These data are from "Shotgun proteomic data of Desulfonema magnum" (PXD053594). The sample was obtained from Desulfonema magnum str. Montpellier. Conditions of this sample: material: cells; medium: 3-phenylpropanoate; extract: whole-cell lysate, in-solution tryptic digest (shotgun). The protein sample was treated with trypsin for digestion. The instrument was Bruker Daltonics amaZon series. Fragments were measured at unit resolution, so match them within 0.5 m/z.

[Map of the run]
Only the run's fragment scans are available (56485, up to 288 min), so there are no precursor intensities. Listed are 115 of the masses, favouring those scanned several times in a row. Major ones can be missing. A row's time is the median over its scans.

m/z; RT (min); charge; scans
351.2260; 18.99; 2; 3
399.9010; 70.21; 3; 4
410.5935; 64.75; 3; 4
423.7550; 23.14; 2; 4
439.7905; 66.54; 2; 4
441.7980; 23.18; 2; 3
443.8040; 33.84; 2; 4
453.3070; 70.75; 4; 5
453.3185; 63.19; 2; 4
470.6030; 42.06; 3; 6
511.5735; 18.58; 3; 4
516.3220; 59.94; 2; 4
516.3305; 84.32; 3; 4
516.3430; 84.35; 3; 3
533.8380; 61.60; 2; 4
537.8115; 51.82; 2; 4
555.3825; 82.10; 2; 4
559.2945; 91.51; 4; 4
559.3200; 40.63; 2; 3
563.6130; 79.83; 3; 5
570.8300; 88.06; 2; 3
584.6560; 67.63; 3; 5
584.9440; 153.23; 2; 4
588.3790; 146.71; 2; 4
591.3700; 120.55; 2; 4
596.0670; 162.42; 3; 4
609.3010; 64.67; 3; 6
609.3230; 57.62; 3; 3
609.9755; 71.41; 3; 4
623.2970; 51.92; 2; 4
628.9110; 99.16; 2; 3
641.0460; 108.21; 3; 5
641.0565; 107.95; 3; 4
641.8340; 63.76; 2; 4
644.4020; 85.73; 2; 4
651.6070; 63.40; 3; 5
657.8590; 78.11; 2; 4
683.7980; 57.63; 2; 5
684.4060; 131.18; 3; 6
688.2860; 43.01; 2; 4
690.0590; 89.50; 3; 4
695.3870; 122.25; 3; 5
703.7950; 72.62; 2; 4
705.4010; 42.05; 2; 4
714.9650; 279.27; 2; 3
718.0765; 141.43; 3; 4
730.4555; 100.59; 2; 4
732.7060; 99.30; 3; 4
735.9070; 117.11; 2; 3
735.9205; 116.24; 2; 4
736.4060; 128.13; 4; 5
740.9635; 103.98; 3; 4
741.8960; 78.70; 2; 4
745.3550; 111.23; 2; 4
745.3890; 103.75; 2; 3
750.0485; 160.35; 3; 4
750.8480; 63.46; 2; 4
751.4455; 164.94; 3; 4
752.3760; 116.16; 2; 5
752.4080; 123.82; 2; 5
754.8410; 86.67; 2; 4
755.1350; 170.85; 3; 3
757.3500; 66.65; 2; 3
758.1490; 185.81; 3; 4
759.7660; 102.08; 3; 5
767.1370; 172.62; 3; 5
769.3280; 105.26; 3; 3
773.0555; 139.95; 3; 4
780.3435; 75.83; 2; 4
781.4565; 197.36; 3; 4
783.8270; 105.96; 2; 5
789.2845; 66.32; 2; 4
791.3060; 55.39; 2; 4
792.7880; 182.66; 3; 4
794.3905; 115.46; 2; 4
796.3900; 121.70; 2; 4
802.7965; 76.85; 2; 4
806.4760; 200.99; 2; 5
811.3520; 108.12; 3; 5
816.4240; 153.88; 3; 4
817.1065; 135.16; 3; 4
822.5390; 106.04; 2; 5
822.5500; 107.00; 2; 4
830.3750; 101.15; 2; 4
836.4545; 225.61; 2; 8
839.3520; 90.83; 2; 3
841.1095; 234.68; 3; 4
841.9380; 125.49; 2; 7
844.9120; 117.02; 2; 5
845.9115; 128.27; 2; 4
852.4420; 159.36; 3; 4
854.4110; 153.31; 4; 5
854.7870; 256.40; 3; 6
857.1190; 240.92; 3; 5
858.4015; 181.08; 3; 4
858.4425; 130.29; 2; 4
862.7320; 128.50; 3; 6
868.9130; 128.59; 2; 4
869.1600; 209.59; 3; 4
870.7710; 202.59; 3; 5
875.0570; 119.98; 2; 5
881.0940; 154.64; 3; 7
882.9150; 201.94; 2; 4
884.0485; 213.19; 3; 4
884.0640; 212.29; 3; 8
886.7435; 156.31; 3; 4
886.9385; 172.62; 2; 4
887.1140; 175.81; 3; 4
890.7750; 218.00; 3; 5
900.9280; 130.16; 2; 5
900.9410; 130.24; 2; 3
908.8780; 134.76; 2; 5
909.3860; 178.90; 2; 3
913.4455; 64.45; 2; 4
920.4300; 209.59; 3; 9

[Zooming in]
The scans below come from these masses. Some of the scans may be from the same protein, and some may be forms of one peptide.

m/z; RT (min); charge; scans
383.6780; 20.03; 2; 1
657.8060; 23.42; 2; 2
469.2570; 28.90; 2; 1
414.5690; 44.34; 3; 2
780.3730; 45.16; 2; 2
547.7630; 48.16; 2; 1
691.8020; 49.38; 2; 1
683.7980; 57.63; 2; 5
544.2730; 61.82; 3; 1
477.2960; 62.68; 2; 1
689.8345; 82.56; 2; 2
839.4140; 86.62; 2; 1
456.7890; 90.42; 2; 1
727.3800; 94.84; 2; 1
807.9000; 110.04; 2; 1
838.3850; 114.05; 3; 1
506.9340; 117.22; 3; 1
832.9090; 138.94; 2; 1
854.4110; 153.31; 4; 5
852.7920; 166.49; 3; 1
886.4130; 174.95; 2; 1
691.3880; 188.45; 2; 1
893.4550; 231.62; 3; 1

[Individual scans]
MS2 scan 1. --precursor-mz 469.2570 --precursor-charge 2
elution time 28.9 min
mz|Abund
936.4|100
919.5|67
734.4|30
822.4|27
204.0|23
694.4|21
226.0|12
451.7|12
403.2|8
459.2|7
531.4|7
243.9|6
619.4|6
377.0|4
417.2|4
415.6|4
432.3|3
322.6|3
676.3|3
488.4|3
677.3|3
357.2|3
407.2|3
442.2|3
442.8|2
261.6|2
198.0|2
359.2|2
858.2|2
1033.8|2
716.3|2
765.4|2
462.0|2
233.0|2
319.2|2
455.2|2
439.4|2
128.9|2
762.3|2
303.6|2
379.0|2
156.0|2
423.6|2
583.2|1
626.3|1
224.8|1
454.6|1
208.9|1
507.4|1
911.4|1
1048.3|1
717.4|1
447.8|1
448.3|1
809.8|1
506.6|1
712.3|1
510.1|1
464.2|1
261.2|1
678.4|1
Interpreted peaks:
204.0 → y2+ +GK
432.3 → y4+ +ID
531.4 → y5+ +V
694.4 → y6+ +Y
822.4 → y7+ +K
407.2 → b3+ +DKY
619.4 → b5+ +VI
734.4 → b6+ +D
676.3 → y6-H2O+
226.0 → b2-H2O+
488.4 → b4-H2O+
First choice: DKYVIDGK
Reliability: 99%
Protein: 4Fe-4S ferredoxin (bamC, A0A975BSD0)

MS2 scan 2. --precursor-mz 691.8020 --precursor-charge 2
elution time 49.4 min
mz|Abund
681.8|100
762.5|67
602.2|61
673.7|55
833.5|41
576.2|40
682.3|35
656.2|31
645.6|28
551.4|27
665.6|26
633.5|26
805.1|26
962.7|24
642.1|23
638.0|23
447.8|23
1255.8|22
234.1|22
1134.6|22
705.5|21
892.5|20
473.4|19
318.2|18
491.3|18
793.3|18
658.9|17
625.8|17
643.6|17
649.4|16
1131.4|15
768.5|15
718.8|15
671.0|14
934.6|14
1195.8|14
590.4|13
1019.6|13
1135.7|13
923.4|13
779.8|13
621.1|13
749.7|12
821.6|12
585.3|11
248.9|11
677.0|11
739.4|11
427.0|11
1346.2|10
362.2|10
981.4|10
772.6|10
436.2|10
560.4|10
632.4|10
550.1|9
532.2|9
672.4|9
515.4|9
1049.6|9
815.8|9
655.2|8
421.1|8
Interpreted peaks:
234.1 → y2+ +SK
491.3 → y5+ +SGL
590.4 → y6+ +V
705.5 → y7+ +D
762.5 → y8+ +G
833.5 → y9+ +A
962.7 → y10+ +E
1019.6 → y11+ +G
1134.6 → y12+ +D
421.1 → b4+
550.1 → b5+ +E
793.3 → b8+ +AGD
892.5 → b9+ +V
473.4 → y5-H2O+
532.2 → b5-H2O+
1135.7 → y12+ isotope
First choice: TM[+15.9949]DGEAGDVSGLSK
Reliability: 99%
Protein: Pterin-binding domain-containing protein (dnm_013350, A0A975BHW6)

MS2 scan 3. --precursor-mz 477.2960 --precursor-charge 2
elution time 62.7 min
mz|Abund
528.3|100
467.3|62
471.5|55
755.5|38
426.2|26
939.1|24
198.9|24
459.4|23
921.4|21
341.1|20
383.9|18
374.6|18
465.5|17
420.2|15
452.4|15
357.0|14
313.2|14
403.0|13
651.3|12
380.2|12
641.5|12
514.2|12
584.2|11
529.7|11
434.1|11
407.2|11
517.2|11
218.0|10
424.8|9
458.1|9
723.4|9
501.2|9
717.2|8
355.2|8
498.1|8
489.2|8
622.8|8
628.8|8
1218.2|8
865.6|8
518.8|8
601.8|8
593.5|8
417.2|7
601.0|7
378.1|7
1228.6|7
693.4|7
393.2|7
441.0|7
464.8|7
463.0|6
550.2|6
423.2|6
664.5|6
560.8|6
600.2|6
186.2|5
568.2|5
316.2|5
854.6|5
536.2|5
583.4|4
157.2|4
Interpreted peaks:
471.5 → y4+
528.3 → y5+ +G
641.5 → y6+ +L
755.5 → y7+ +N
854.6 → y8+ +V
313.2 → b3+ +VVN
426.2 → b4+ +L
First choice: VVNLGPNLK
Reliability: 99%
Protein: Glycine betaine/proline betaine transport system, substrate-binding protein (dnm_029830, A0A975BK36)

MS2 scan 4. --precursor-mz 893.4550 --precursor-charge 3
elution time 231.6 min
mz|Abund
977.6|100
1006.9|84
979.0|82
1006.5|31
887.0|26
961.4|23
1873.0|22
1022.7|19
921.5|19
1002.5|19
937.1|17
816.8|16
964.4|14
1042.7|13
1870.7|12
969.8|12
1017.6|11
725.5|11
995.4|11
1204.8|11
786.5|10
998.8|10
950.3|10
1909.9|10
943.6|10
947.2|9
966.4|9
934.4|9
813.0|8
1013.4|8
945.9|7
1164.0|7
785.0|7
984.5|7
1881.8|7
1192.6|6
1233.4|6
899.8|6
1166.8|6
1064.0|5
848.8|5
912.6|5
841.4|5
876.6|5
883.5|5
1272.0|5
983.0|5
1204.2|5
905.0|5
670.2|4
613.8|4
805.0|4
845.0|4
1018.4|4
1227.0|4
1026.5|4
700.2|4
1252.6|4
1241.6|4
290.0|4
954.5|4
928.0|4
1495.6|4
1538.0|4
Interpreted peaks:
725.5 → y7+
1042.7 → y9+ +MW
613.8 → y11++ +AL
961.4 → y17++
921.5 → b8+
1192.6 → b11+ +GVD
977.6 → b17++
1204.2 → b22++
1252.6 → b23++ +P
First choice: MVPMVAEYGVDFIALMWGPEGLPR
Reliability: 90%
Protein: Pterin-binding domain-containing protein (dnm_013350, A0A975BHW6)

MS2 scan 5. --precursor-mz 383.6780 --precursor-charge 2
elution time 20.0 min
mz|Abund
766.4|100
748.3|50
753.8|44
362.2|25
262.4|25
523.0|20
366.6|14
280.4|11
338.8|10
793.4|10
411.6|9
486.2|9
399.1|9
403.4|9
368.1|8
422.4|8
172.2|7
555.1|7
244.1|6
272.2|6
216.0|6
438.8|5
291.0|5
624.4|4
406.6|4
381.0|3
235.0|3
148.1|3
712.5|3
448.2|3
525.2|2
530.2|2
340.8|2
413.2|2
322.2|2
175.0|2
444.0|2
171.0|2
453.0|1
Interpreted peaks: nothing assigned
First choice: none found

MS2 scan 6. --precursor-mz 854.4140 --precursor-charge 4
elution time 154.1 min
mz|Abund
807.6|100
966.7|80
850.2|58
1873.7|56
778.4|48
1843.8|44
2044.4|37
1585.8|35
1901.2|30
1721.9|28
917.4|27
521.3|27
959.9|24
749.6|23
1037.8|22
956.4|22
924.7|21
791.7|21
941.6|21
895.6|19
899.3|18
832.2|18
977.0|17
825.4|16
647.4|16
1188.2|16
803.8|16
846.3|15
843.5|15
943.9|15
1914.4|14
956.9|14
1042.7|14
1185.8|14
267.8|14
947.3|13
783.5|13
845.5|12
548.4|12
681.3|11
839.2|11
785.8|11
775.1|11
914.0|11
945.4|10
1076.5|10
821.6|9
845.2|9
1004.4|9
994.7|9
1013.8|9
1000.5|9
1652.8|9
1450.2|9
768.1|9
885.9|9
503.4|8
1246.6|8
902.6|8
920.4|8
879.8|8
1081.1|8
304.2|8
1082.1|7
Interpreted peaks:
304.2 → y2+ +ER
548.4 → y4+ +ML
647.4 → y5+ +V
778.4 → y6+ +M
941.6 → y7+ +Y
1042.7 → y8+ +T
899.3 → y23+++
1076.5 → y28+++
920.4 → b9+
879.8 → b24+++
956.9 → b26+++ +MV
1081.1 → b29+++ +MLE
902.6 → b9-H2O+
895.6 → b17-H2O++
1000.5 → b19-H2O++ or b27+++
850.2 → p-H2O++++
First choice: STC[+57.0215]GLSNISN[+0.9840]GPPDHLRPILNQTYMVMLER
Reliability: 50%
Could also be: STC[+57.0215]GLSNISNGPPDHLRPILNQTYMVMLER picked at isotope +1 15%; STC[+57.0215]GLSNISNGPPDHLRPILN[+0.9840]QTYMVMLER 15%
A deamidated peptide is hard to tell from a heavier isotope of the unmodified one.
Protein: Pterin-binding domain-containing protein (dnm_013350, A0A975BHW6), if the peptide is right

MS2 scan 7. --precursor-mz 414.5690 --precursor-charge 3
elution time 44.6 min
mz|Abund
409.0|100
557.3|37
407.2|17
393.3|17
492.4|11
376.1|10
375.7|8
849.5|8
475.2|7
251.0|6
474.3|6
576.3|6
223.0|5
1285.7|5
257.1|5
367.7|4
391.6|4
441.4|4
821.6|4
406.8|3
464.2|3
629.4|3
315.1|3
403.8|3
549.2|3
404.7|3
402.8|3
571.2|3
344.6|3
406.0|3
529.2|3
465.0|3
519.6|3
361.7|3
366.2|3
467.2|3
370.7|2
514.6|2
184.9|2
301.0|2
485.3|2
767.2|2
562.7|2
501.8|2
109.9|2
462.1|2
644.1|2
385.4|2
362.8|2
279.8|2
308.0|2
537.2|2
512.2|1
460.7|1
Interpreted peaks:
393.3 → y3+ +AFR
492.4 → y4+ +V
629.4 → y5+ +H
464.2 → y8++ +GIQ
557.3 → y10++ +GE
485.3 → b5+
376.1 → b7++ +QH
849.5 → b8+ +V
474.3 → y4-H2O+
409.0 → p-H2O+++
First choice: KGEGIQHVAFR
Reliability: 99%
Protein: Methylmalonyl-CoA epimerase (mce, A0A975BNC6)

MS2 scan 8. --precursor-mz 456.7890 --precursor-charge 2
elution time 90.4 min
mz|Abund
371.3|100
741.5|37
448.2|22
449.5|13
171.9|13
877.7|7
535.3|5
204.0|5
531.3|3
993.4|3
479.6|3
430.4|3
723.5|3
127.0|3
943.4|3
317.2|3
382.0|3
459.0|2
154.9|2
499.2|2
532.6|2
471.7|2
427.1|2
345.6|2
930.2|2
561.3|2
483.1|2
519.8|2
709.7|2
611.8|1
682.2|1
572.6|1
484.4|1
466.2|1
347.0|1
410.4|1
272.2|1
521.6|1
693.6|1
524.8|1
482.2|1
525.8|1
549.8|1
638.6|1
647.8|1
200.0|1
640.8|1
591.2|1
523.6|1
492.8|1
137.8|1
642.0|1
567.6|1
Interpreted peaks:
204.0 → y2+ +GK
317.2 → y3+ +L
430.4 → y4+ +L
531.3 → y5+ +T
741.5 → y7+ +PL
371.3 → y7++
171.9 → b2+ +GN
382.0 → b4+ +PL
723.5 → y7-H2O+
154.9 → b2-NH3+
First choice: GNPLTLLGK
Reliability: 99%
Protein: Thiol peroxidase (tpx, A0A975GLF5)

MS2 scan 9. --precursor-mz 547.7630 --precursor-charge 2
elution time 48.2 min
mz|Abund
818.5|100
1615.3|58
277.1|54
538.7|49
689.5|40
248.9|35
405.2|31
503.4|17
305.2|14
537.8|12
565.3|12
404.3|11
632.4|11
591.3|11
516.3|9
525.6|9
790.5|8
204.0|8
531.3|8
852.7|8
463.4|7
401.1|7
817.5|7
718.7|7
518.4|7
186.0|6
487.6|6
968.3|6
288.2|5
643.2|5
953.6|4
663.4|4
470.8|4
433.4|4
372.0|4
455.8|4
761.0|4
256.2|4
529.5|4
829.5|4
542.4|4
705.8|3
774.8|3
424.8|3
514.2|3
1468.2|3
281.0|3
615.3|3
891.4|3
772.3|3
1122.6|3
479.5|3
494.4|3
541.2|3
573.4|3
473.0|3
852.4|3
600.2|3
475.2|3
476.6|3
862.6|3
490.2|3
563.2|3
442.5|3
Interpreted peaks:
204.0 → y2+ +GK
305.2 → y3+ +T
404.3 → y4+ +V
503.4 → y5+ +V
632.4 → y6+ +E
689.5 → y7+ +G
818.5 → y8+ +E
277.1 → b2+ +FE
463.4 → b4+ +EG
790.5 → b7+ +EVV
891.4 → b8+ +T
186.0 → y2-H2O+
288.2 → y3-NH3+
772.3 → b7-H2O+
248.9 → a2+
663.4 → a6+
538.7 → p-H2O++
First choice: FEEGEVVTGK
Reliability: 99%
Protein: Small ribosomal subunit protein bS1 (dnm_076230, A0A975BTX8)

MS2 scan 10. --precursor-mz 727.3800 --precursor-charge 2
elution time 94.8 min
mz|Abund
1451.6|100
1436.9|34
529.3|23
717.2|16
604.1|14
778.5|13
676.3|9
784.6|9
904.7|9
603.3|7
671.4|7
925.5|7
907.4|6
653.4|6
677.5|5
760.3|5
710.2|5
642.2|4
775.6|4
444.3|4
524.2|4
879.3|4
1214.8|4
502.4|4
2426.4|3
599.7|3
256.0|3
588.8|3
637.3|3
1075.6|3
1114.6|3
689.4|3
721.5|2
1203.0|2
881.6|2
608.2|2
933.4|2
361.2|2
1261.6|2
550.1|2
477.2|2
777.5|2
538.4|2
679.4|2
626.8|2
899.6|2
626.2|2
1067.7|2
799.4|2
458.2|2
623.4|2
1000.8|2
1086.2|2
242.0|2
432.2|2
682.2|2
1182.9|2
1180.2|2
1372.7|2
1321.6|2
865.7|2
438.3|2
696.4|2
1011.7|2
Interpreted peaks:
361.2 → y3+ +SVR
529.3 → y5+ +PA
676.3 → y6+ +F
775.6 → y7+ +V
904.7 → y8+ +E
642.2 → y11++ +SEY
550.1 → b5+
679.4 → b6+ +E
778.5 → b7+ +V
925.5 → b8+ +F
760.3 → b7-H2O+
907.4 → b8-H2O+
1075.6 → b10-H2O+
1261.6 → b12-H2O+
First choice: VASEYEVFPASVR
Reliability: 99%
Protein: Heterodisulfide reductase, subunit B (bamD, A0A975BSJ4)

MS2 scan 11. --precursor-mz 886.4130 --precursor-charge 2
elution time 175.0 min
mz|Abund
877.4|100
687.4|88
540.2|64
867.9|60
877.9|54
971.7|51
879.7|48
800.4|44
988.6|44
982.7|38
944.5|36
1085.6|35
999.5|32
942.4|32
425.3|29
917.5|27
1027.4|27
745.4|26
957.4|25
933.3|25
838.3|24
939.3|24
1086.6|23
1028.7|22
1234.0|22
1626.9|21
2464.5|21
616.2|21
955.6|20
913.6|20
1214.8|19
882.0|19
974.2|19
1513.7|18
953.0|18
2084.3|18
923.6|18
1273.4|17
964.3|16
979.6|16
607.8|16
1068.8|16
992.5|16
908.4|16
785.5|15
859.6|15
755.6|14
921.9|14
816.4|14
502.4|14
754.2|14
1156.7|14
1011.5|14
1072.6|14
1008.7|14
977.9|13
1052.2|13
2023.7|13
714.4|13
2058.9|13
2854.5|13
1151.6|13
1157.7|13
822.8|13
Interpreted peaks:
425.3 → y3+ +YDK
540.2 → y4+ +D
687.4 → y5+ +F
800.4 → y6+ +L
913.6 → y7+ +L
1027.4 → y8+ +N
1156.7 → y9+ +E
616.2 → b5+
745.4 → b6+ +E
1085.6 → b9+ +NLL
1214.8 → b10-H2O+
944.5 → a8+
877.4 → p-H2O++
1086.6 → b9+ isotope
1157.7 → y9+ isotope
First choice: GC[+57.0215]WVIENLLFDYDK
Reliability: 99%
Protein: OmpA-like domain-containing protein (dnm_005380, A0A975BFM0)

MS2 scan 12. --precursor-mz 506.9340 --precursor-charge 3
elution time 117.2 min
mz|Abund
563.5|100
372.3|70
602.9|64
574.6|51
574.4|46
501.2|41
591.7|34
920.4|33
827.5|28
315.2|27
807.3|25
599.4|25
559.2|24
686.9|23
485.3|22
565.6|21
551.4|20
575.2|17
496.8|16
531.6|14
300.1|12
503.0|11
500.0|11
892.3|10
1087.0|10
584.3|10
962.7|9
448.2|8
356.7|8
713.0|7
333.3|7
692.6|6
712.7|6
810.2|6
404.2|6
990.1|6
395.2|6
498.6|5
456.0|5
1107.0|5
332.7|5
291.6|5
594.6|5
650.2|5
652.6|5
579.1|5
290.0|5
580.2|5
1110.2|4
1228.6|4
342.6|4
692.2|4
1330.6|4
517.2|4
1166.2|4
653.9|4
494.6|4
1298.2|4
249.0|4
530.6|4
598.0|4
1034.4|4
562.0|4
Interpreted peaks:
315.2 → y3+ +PAK
372.3 → y4+ +G
485.3 → y5+ +L
599.4 → y6+ +N
356.7 → y7++ +I
827.5 → y8+ +D
692.2 → b6+
807.3 → b7+ +D
920.4 → b8+ +I
1034.4 → b9+ +N
574.6 → b10++ +L
602.9 → b11++ +G
395.2 → b7-H2O++
565.6 → b10-H2O++
300.1 → b3-NH3+ or y6++
686.9 → b13++ or y13-H2O++
501.2 → p-H2O+++
First choice: KGMDFIDINLGPAK
Reliability: 99%
Protein: Pterin-binding domain-containing protein (dnm_013350, A0A975BHW6)

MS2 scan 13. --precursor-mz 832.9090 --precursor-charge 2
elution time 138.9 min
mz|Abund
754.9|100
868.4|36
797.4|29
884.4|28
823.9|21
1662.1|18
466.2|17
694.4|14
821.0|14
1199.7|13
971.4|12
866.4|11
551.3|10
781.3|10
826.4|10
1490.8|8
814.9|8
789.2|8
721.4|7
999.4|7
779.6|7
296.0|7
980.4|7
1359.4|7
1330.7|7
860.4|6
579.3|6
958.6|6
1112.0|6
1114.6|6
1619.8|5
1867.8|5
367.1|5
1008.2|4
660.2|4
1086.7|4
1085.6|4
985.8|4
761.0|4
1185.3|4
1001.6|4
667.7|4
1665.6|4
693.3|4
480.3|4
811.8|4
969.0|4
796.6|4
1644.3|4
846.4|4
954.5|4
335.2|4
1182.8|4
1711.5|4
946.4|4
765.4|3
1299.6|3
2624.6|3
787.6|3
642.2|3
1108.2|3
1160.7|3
Interpreted peaks:
335.2 → y2+ +C[+57.0215]R
466.2 → y3+ +M
579.3 → y4+ +I
694.4 → y5+ +D
781.3 → y6+ +S
868.4 → y7+ +S
999.4 → y8+ +M
1114.6 → y9+ +D
1185.3 → y10+ +A
754.9 → y13++ +PLI
367.1 → b4+
480.3 → b5+ +I
551.3 → b6+ +A
797.4 → b8+ +DM
884.4 → b9+ +S
971.4 → b10+ +S
1086.7 → b11+ +D
1199.7 → b12+ +I
1330.7 → b13+ +M
866.4 → b9-H2O+
954.5 → b10-NH3+
1490.8 → b14+ or y13-H2O+
823.9 → p-H2O++
First choice: GVPLIADMSSDIMC[+57.0215]R
Reliability: 99%
Protein: Phosphoserine aminotransferase (serC, A0A975BW58)

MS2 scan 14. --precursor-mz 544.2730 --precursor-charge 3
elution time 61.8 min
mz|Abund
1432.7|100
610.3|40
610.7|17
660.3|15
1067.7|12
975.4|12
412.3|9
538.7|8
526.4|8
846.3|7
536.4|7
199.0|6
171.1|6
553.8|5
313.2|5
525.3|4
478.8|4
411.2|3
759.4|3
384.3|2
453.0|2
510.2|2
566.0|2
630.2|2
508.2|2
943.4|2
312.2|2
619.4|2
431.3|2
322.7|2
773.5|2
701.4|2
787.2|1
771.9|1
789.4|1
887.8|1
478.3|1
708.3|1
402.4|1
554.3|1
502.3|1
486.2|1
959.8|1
Interpreted peaks:
759.4 → y6+
846.3 → y7+ +S
975.4 → y8+ +E
553.8 → y9++ +M
610.3 → y10++ +I
660.3 → y11++ +V
1432.7 → y12+ +N
199.0 → b2+ +VV
313.2 → b3+ +N
412.3 → b4+ +V
525.3 → b5+ +I
171.1 → a2+
First choice: VVNVIMESDDRPTR
Reliability: 99%
Protein: Large ribosomal subunit protein uL6 (rplF, A0A975BHI4)

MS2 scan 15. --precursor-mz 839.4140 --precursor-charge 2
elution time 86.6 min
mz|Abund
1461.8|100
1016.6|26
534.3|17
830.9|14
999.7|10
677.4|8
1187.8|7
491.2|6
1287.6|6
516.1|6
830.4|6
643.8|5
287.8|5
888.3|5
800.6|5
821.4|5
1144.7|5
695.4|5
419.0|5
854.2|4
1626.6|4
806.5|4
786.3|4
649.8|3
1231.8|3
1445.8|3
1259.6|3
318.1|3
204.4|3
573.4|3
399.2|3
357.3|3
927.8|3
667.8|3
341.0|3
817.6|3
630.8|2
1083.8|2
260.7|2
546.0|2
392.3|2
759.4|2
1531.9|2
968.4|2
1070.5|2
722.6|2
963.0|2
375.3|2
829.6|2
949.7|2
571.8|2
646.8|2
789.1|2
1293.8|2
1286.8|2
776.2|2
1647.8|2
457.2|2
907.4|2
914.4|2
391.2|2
Interpreted peaks:
392.3 → y3+ +MNK
491.2 → y4+ +V
677.4 → y6+ +SV
806.5 → y7+ +E
1016.6 → y9+ +PL
1144.7 → y10+ +K
1259.6 → y11+ +D
1461.8 → y13+ +AM
789.1 → y14++ +D
534.3 → b5+
759.4 → b7+ +KP
1187.8 → b11+
1286.8 → b12+ +V
1531.9 → b14+ +MN
375.3 → y3-NH3+
999.7 → y9-NH3+
516.1 → b5-H2O+
1070.5 → b10-H2O+
391.2 → a4+
First choice: TDAMDKPLESVVMNK
Reliability: 99%
Protein: Peptidyl-prolyl cis-trans isomerase (dnm_077980, A0A975GS71)

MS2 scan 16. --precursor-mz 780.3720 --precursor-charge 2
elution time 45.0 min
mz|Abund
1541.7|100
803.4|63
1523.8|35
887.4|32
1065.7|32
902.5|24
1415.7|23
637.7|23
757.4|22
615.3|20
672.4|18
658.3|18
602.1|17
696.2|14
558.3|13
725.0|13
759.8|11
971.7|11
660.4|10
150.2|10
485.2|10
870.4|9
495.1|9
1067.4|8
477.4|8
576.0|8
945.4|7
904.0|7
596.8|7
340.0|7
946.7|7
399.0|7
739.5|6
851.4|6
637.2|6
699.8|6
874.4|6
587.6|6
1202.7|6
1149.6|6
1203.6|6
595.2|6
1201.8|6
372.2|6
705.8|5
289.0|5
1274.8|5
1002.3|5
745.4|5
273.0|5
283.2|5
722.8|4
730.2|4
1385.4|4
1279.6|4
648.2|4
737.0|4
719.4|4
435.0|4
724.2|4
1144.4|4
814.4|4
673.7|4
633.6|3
Interpreted peaks:
558.3 → y5+
615.3 → y6+ +G
672.4 → y7+ +G
803.4 → y8+ +M
902.5 → y9+ +V
1065.7 → y10+ +Y
1202.7 → y11+ +H
602.1 → y11++
637.7 → y12++ +A
1415.7 → y14+ +AA
495.1 → b6+
658.3 → b7+ +Y
757.4 → b8+ +V
945.4 → b10+ +MG
340.0 → b5-H2O+
739.5 → b8-H2O+
870.4 → b9-H2O+
First choice: GSAAAHYVMGGPTANR
Reliability: 99%
Protein: Glutaconyl-CoA decarboxylase, subunit alpha (gcdA, A0A975BV09)

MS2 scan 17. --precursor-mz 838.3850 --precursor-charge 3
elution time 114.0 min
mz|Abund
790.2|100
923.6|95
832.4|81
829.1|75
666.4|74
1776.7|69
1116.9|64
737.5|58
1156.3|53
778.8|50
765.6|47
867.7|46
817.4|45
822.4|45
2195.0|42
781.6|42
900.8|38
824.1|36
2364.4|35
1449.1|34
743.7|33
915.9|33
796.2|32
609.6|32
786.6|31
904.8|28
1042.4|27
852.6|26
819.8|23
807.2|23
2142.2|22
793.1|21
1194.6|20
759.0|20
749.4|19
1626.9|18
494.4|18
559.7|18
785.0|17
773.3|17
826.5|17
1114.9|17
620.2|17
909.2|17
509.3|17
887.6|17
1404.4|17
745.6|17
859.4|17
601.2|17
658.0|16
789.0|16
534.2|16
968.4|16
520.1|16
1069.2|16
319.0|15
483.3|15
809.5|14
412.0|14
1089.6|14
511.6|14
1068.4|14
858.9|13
Interpreted peaks:
319.0 → y3+ +DGK
666.4 → y6+ +PHL
737.5 → y7+ +A
852.6 → y8+ +D
923.6 → y9+ +A
859.4 → y15++
1068.4 → y20++
1116.9 → y21++ +P
809.5 → y23+++ +GH
609.6 → b12++
1776.7 → b17+
2195.0 → b21+
822.4 → b16-H2O++
601.2 → b12-H2O++ or b12-NH3++
796.2 → b9+ or b15++
832.4 → p-H2O+++
First choice: SGHPDSAGSQFFIC[+57.0215]VADAPHLDGK
Reliability: 90%
Protein: Peptidyl-prolyl cis-trans isomerase (ppiA, A0A975BT76)

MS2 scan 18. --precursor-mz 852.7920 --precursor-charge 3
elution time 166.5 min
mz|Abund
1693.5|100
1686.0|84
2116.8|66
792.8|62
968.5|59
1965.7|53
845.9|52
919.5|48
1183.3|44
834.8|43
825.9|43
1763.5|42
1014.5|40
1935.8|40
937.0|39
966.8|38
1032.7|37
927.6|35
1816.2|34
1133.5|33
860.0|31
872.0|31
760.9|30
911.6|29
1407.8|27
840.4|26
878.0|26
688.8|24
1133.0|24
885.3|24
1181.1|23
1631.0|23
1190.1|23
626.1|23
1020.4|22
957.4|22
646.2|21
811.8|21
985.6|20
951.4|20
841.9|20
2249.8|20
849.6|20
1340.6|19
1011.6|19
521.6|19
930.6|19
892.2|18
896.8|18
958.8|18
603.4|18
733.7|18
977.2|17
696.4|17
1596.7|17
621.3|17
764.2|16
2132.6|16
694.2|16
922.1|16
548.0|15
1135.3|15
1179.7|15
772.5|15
Interpreted peaks: nothing assigned
First choice: unassigned

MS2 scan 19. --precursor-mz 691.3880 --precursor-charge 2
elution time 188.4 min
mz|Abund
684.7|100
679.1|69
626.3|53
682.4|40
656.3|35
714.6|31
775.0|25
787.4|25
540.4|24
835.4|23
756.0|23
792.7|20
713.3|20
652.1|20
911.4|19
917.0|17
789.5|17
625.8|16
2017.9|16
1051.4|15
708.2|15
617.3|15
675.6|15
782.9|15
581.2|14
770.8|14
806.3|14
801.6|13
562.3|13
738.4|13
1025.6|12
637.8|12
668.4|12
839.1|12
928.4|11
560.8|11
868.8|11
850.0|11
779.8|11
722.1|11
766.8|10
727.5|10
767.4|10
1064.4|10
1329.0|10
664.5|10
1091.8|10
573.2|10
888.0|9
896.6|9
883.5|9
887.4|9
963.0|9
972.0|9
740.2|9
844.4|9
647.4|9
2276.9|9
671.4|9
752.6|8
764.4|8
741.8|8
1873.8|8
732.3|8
Interpreted peaks: nothing assigned
First choice: unidentified

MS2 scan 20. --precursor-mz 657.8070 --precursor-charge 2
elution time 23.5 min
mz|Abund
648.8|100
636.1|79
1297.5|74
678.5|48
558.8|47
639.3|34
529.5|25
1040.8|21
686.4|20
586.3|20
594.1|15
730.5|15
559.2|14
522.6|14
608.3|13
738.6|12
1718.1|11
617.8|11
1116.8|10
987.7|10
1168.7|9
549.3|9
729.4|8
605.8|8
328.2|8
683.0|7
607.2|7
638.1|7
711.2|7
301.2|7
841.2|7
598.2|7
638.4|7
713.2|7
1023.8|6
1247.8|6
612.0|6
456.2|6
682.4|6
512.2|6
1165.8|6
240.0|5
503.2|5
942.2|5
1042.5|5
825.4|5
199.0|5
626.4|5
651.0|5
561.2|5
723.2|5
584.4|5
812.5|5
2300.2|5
Interpreted peaks:
503.2 → y4+
729.4 → y6+ +PE
987.7 → y8+ +EE
1116.8 → y9+ +E
558.8 → y9++
199.0 → b2+ +TP
328.2 → b3+ +E
586.3 → b5+ +EE
812.5 → b7+ +PE
1040.8 → b9+ +VE
1168.7 → b10+ +K
648.8 → p-H2O++
First choice: TPEEEPEVEKK
Reliability: 99%
Protein: Uncharacterized protein (dnm_047790, A0A975BND6)

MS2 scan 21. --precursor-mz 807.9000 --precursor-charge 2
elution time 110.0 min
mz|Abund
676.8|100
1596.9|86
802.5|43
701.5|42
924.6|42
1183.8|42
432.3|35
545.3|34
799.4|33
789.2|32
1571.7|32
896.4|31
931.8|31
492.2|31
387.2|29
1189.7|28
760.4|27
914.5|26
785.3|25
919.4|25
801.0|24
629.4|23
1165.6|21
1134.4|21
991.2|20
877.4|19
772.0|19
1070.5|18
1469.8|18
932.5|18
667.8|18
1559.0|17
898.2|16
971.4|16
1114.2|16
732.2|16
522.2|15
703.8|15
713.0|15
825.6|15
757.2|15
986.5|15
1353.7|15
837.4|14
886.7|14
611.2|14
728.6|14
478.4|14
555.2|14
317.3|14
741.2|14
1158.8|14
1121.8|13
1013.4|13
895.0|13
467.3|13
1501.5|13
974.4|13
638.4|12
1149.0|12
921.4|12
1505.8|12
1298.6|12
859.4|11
Interpreted peaks:
317.3 → y3+ +GLK
432.3 → y4+ +D
545.3 → y5+ +L
701.5 → y7+ +GV
802.5 → y8+ +T
931.8 → y9+ +E
1189.7 → y11+ +EE
676.8 → y12++ +Y
555.2 → b4+
914.5 → b7+ +EET
971.4 → b8+ +G
1070.5 → b9+ +V
1183.8 → b10+ +L
1298.6 → b11+ +D
896.4 → b7-H2O+
1165.6 → b10-H2O+
First choice: YVYEEETGVLDGLK
Reliability: 99%
Protein: Glutaconyl-CoA decarboxylase, subunit alpha (gcdA, A0A975BV09)

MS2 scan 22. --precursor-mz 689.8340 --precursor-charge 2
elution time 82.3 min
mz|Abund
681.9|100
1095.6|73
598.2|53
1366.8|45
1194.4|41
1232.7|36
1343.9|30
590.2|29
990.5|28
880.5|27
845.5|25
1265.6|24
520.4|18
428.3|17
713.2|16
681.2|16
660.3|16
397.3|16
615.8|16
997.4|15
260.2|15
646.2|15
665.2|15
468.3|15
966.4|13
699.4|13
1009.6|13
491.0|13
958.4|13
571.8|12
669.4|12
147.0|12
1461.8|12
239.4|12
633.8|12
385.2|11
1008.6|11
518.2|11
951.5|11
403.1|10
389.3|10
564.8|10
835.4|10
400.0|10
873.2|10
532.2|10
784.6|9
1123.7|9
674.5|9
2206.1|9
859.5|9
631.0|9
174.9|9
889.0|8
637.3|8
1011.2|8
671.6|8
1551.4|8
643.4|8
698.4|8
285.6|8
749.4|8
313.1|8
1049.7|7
Interpreted peaks:
147.0 → y1+ +K
260.2 → y2+ +I
389.3 → y3+ +E
520.4 → y4+ +M
880.5 → y7+ +C[+57.0215]EA
951.5 → y8+ +A
1008.6 → y9+ +G
1095.6 → y10+ +S
1194.4 → y11+ +V
598.2 → y11++
1265.6 → y12+ +A
428.3 → b5+
859.5 → b9+
990.5 → b10+ +M
1232.7 → b12+ +EI
First choice: LAVSGAC[+57.0215]EAMEIK
Reliability: 99%
Protein: Uncharacterized protein (dnm_087910, A0A975BWC2)

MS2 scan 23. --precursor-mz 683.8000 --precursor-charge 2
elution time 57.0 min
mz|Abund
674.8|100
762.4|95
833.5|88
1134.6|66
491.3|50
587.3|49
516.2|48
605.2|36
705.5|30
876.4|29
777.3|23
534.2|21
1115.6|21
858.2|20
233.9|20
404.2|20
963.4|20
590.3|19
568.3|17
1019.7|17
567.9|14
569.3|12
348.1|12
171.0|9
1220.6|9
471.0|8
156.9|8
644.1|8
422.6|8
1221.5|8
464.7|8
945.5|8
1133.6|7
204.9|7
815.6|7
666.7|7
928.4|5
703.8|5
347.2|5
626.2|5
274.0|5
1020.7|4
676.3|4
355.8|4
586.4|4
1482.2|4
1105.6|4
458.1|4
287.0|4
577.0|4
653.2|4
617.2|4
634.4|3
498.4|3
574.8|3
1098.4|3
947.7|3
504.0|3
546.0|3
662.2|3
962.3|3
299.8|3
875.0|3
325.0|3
Relative to scan 2, the neutral mass is about 16.00 Da lighter. The peaks in common include that scan's y5+, y6+, y7+, y8+, y9+, y11+ and y12+. Moved by the same mass: scan 2's b5+ to 534.2, b8+ to 777.3, b9+ to 876.4.
Interpreted peaks:
347.2 → y3+ +LSK
404.2 → y4+ +G
491.3 → y5+ +S
590.3 → y6+ +V
705.5 → y7+ +D
762.4 → y8+ +G
833.5 → y9+ +A
1019.7 → y11+ +GE
1134.6 → y12+ +D
567.9 → y12++
348.1 → b3+ +TMD
534.2 → b5+ +GE
605.2 → b6+ +A
662.2 → b7+ +G
777.3 → b8+ +D
876.4 → b9+ +V
963.4 → b10+ +S
1133.6 → b12+ +GL
1220.6 → b13+ +S
516.2 → b5-H2O+
587.3 → b6-H2O+
858.2 → b9-H2O+
1115.6 → b12-H2O+
674.8 → p-H2O++
1020.7 → y11+ isotope
1221.5 → b13+ isotope
First choice: TMDGEAGDVSGLSK
Reliability: 99%
Protein: Pterin-binding domain-containing protein (dnm_013350, A0A975BHW6)

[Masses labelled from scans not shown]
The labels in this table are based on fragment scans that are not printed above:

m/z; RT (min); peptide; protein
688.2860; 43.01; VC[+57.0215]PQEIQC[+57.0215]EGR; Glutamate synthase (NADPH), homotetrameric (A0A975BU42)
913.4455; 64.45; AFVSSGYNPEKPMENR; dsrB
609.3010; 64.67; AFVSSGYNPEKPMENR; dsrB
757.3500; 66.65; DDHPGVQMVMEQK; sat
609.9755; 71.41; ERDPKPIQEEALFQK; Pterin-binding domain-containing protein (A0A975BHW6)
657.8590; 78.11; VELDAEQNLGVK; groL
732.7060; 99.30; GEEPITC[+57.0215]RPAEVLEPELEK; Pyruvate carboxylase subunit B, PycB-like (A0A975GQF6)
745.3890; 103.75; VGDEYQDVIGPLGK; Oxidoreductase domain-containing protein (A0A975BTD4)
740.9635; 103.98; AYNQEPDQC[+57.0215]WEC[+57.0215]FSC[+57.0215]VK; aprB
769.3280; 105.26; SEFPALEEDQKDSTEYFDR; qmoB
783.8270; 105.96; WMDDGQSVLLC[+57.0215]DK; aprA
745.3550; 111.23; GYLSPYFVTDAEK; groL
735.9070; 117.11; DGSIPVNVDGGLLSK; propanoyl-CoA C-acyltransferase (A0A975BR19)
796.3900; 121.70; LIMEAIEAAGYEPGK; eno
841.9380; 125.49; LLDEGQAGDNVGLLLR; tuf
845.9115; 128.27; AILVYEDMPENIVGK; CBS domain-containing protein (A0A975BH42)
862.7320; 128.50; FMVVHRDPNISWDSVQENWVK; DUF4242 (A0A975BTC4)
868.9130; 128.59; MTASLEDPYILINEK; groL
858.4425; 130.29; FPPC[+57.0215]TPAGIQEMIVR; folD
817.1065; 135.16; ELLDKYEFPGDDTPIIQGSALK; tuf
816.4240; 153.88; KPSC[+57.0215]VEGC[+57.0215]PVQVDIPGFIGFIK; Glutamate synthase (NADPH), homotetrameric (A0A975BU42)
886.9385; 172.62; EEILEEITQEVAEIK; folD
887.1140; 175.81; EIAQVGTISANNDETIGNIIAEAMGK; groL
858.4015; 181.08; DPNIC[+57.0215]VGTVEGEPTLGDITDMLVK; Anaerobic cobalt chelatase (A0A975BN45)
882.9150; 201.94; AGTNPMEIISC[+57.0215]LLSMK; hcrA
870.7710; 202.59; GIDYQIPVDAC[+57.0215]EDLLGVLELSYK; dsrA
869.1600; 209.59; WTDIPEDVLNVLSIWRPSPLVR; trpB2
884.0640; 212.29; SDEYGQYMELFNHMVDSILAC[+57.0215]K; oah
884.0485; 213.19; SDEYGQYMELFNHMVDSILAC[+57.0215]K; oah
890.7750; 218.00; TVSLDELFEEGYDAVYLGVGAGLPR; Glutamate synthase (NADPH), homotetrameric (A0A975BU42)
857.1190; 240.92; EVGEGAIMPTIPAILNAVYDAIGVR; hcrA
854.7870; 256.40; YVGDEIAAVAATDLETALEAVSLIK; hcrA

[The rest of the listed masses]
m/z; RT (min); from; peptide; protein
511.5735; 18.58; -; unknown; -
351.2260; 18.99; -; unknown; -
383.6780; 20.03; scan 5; unknown; -
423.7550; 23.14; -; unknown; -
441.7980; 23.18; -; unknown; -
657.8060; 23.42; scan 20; TPEEEPEVEKK; Uncharacterized protein (A0A975BND6)
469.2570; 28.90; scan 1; DKYVIDGK; bamC
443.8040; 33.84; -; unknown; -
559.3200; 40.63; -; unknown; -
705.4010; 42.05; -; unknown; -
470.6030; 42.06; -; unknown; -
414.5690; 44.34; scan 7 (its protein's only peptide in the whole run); KGEGIQHVAFR; mce (rests on one peptide)
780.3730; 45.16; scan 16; GSAAAHYVMGGPTANR; gcdA
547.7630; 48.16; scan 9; FEEGEVVTGK; Small ribosomal subunit protein bS1 (A0A975BTX8)
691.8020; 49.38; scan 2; TM[+15.9949]DGEAGDVSGLSK; Pterin-binding domain-containing protein (A0A975BHW6)
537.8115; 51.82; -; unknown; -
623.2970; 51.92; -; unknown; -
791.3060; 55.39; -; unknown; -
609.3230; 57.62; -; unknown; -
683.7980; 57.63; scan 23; TMDGEAGDVSGLSK; Pterin-binding domain-containing protein (A0A975BHW6)
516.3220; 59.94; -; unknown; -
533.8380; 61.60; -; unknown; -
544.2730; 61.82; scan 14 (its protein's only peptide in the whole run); VVNVIMESDDRPTR; rplF (rests on one peptide)
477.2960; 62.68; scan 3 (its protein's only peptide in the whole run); VVNLGPNLK; Glycine betaine/proline betaine transport system, substrate-binding protein (A0A975BK36) (rests on one peptide)
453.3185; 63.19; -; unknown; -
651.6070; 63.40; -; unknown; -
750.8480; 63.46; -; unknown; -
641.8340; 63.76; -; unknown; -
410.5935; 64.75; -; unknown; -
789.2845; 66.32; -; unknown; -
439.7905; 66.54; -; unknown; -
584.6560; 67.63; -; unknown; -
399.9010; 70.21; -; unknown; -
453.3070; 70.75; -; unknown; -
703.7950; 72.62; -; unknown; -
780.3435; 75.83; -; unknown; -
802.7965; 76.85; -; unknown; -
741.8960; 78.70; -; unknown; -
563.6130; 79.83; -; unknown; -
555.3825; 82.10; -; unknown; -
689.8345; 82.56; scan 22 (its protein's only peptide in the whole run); LAVSGAC[+57.0215]EAMEIK; Uncharacterized protein (A0A975BWC2) (rests on one peptide)
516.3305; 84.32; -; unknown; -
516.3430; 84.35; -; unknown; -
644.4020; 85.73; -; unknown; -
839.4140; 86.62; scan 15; TDAMDKPLESVVMNK; Peptidyl-prolyl cis-trans isomerase (A0A975GS71)
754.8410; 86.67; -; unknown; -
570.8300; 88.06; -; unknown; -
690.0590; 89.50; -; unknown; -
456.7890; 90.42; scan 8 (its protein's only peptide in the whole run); GNPLTLLGK; tpx (rests on one peptide)
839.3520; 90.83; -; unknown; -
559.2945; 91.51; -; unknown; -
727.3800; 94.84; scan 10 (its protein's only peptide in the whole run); VASEYEVFPASVR; bamD (rests on one peptide)
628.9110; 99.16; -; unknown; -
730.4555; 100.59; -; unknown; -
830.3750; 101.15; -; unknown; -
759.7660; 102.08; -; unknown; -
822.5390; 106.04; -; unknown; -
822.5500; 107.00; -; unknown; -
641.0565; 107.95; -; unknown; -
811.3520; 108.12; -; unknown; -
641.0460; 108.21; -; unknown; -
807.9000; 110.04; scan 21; YVYEEETGVLDGLK; gcdA
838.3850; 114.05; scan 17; SGHPDSAGSQFFIC[+57.0215]VADAPHLDGK; ppiA
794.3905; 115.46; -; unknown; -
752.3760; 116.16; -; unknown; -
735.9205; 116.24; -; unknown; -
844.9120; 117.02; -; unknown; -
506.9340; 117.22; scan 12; KGMDFIDINLGPAK; Pterin-binding domain-containing protein (A0A975BHW6)
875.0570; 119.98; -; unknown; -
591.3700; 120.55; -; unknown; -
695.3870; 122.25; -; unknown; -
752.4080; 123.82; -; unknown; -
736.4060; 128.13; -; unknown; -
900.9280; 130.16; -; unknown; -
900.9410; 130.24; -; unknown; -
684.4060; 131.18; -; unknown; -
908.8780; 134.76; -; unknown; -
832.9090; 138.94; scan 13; GVPLIADMSSDIMC[+57.0215]R; serC
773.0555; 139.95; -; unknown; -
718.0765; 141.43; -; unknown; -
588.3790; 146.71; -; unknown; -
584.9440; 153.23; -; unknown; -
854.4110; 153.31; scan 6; STC[+57.0215]GLSNISN[+0.9840]GPPDHLRPILNQTYMVMLER (uncertain); Pterin-binding domain-containing protein (A0A975BHW6), if the peptide is right
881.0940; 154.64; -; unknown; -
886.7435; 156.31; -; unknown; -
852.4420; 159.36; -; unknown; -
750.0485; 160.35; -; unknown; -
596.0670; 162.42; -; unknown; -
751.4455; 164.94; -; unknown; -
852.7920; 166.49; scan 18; unknown; -
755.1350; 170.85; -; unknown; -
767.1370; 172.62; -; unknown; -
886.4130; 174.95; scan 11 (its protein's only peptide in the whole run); GC[+57.0215]WVIENLLFDYDK; OmpA-like domain-containing protein (A0A975BFM0) (rests on one peptide)
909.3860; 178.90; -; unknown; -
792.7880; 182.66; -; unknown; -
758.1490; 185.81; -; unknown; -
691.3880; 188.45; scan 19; unknown; -
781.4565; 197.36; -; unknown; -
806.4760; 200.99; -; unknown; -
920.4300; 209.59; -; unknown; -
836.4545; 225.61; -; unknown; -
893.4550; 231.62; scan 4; MVPMVAEYGVDFIALMWGPEGLPR; Pterin-binding domain-containing protein (A0A975BHW6)
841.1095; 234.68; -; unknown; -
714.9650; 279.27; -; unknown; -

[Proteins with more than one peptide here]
- Scans 2, 4, 12 and 23: 3 peptides of Pterin-binding domain-containing protein (dnm_013350, A0A975BHW6). These scans cover residues 37-50, 114-137 and 260-273 of its 298 residues. Scan 6 may belong here too.
- Scans 16 and 21: 2 peptides of Glutaconyl-CoA decarboxylase, subunit alpha (gcdA, A0A975BV09). These scans cover residues 265-278 and 452-467 of its 577 residues.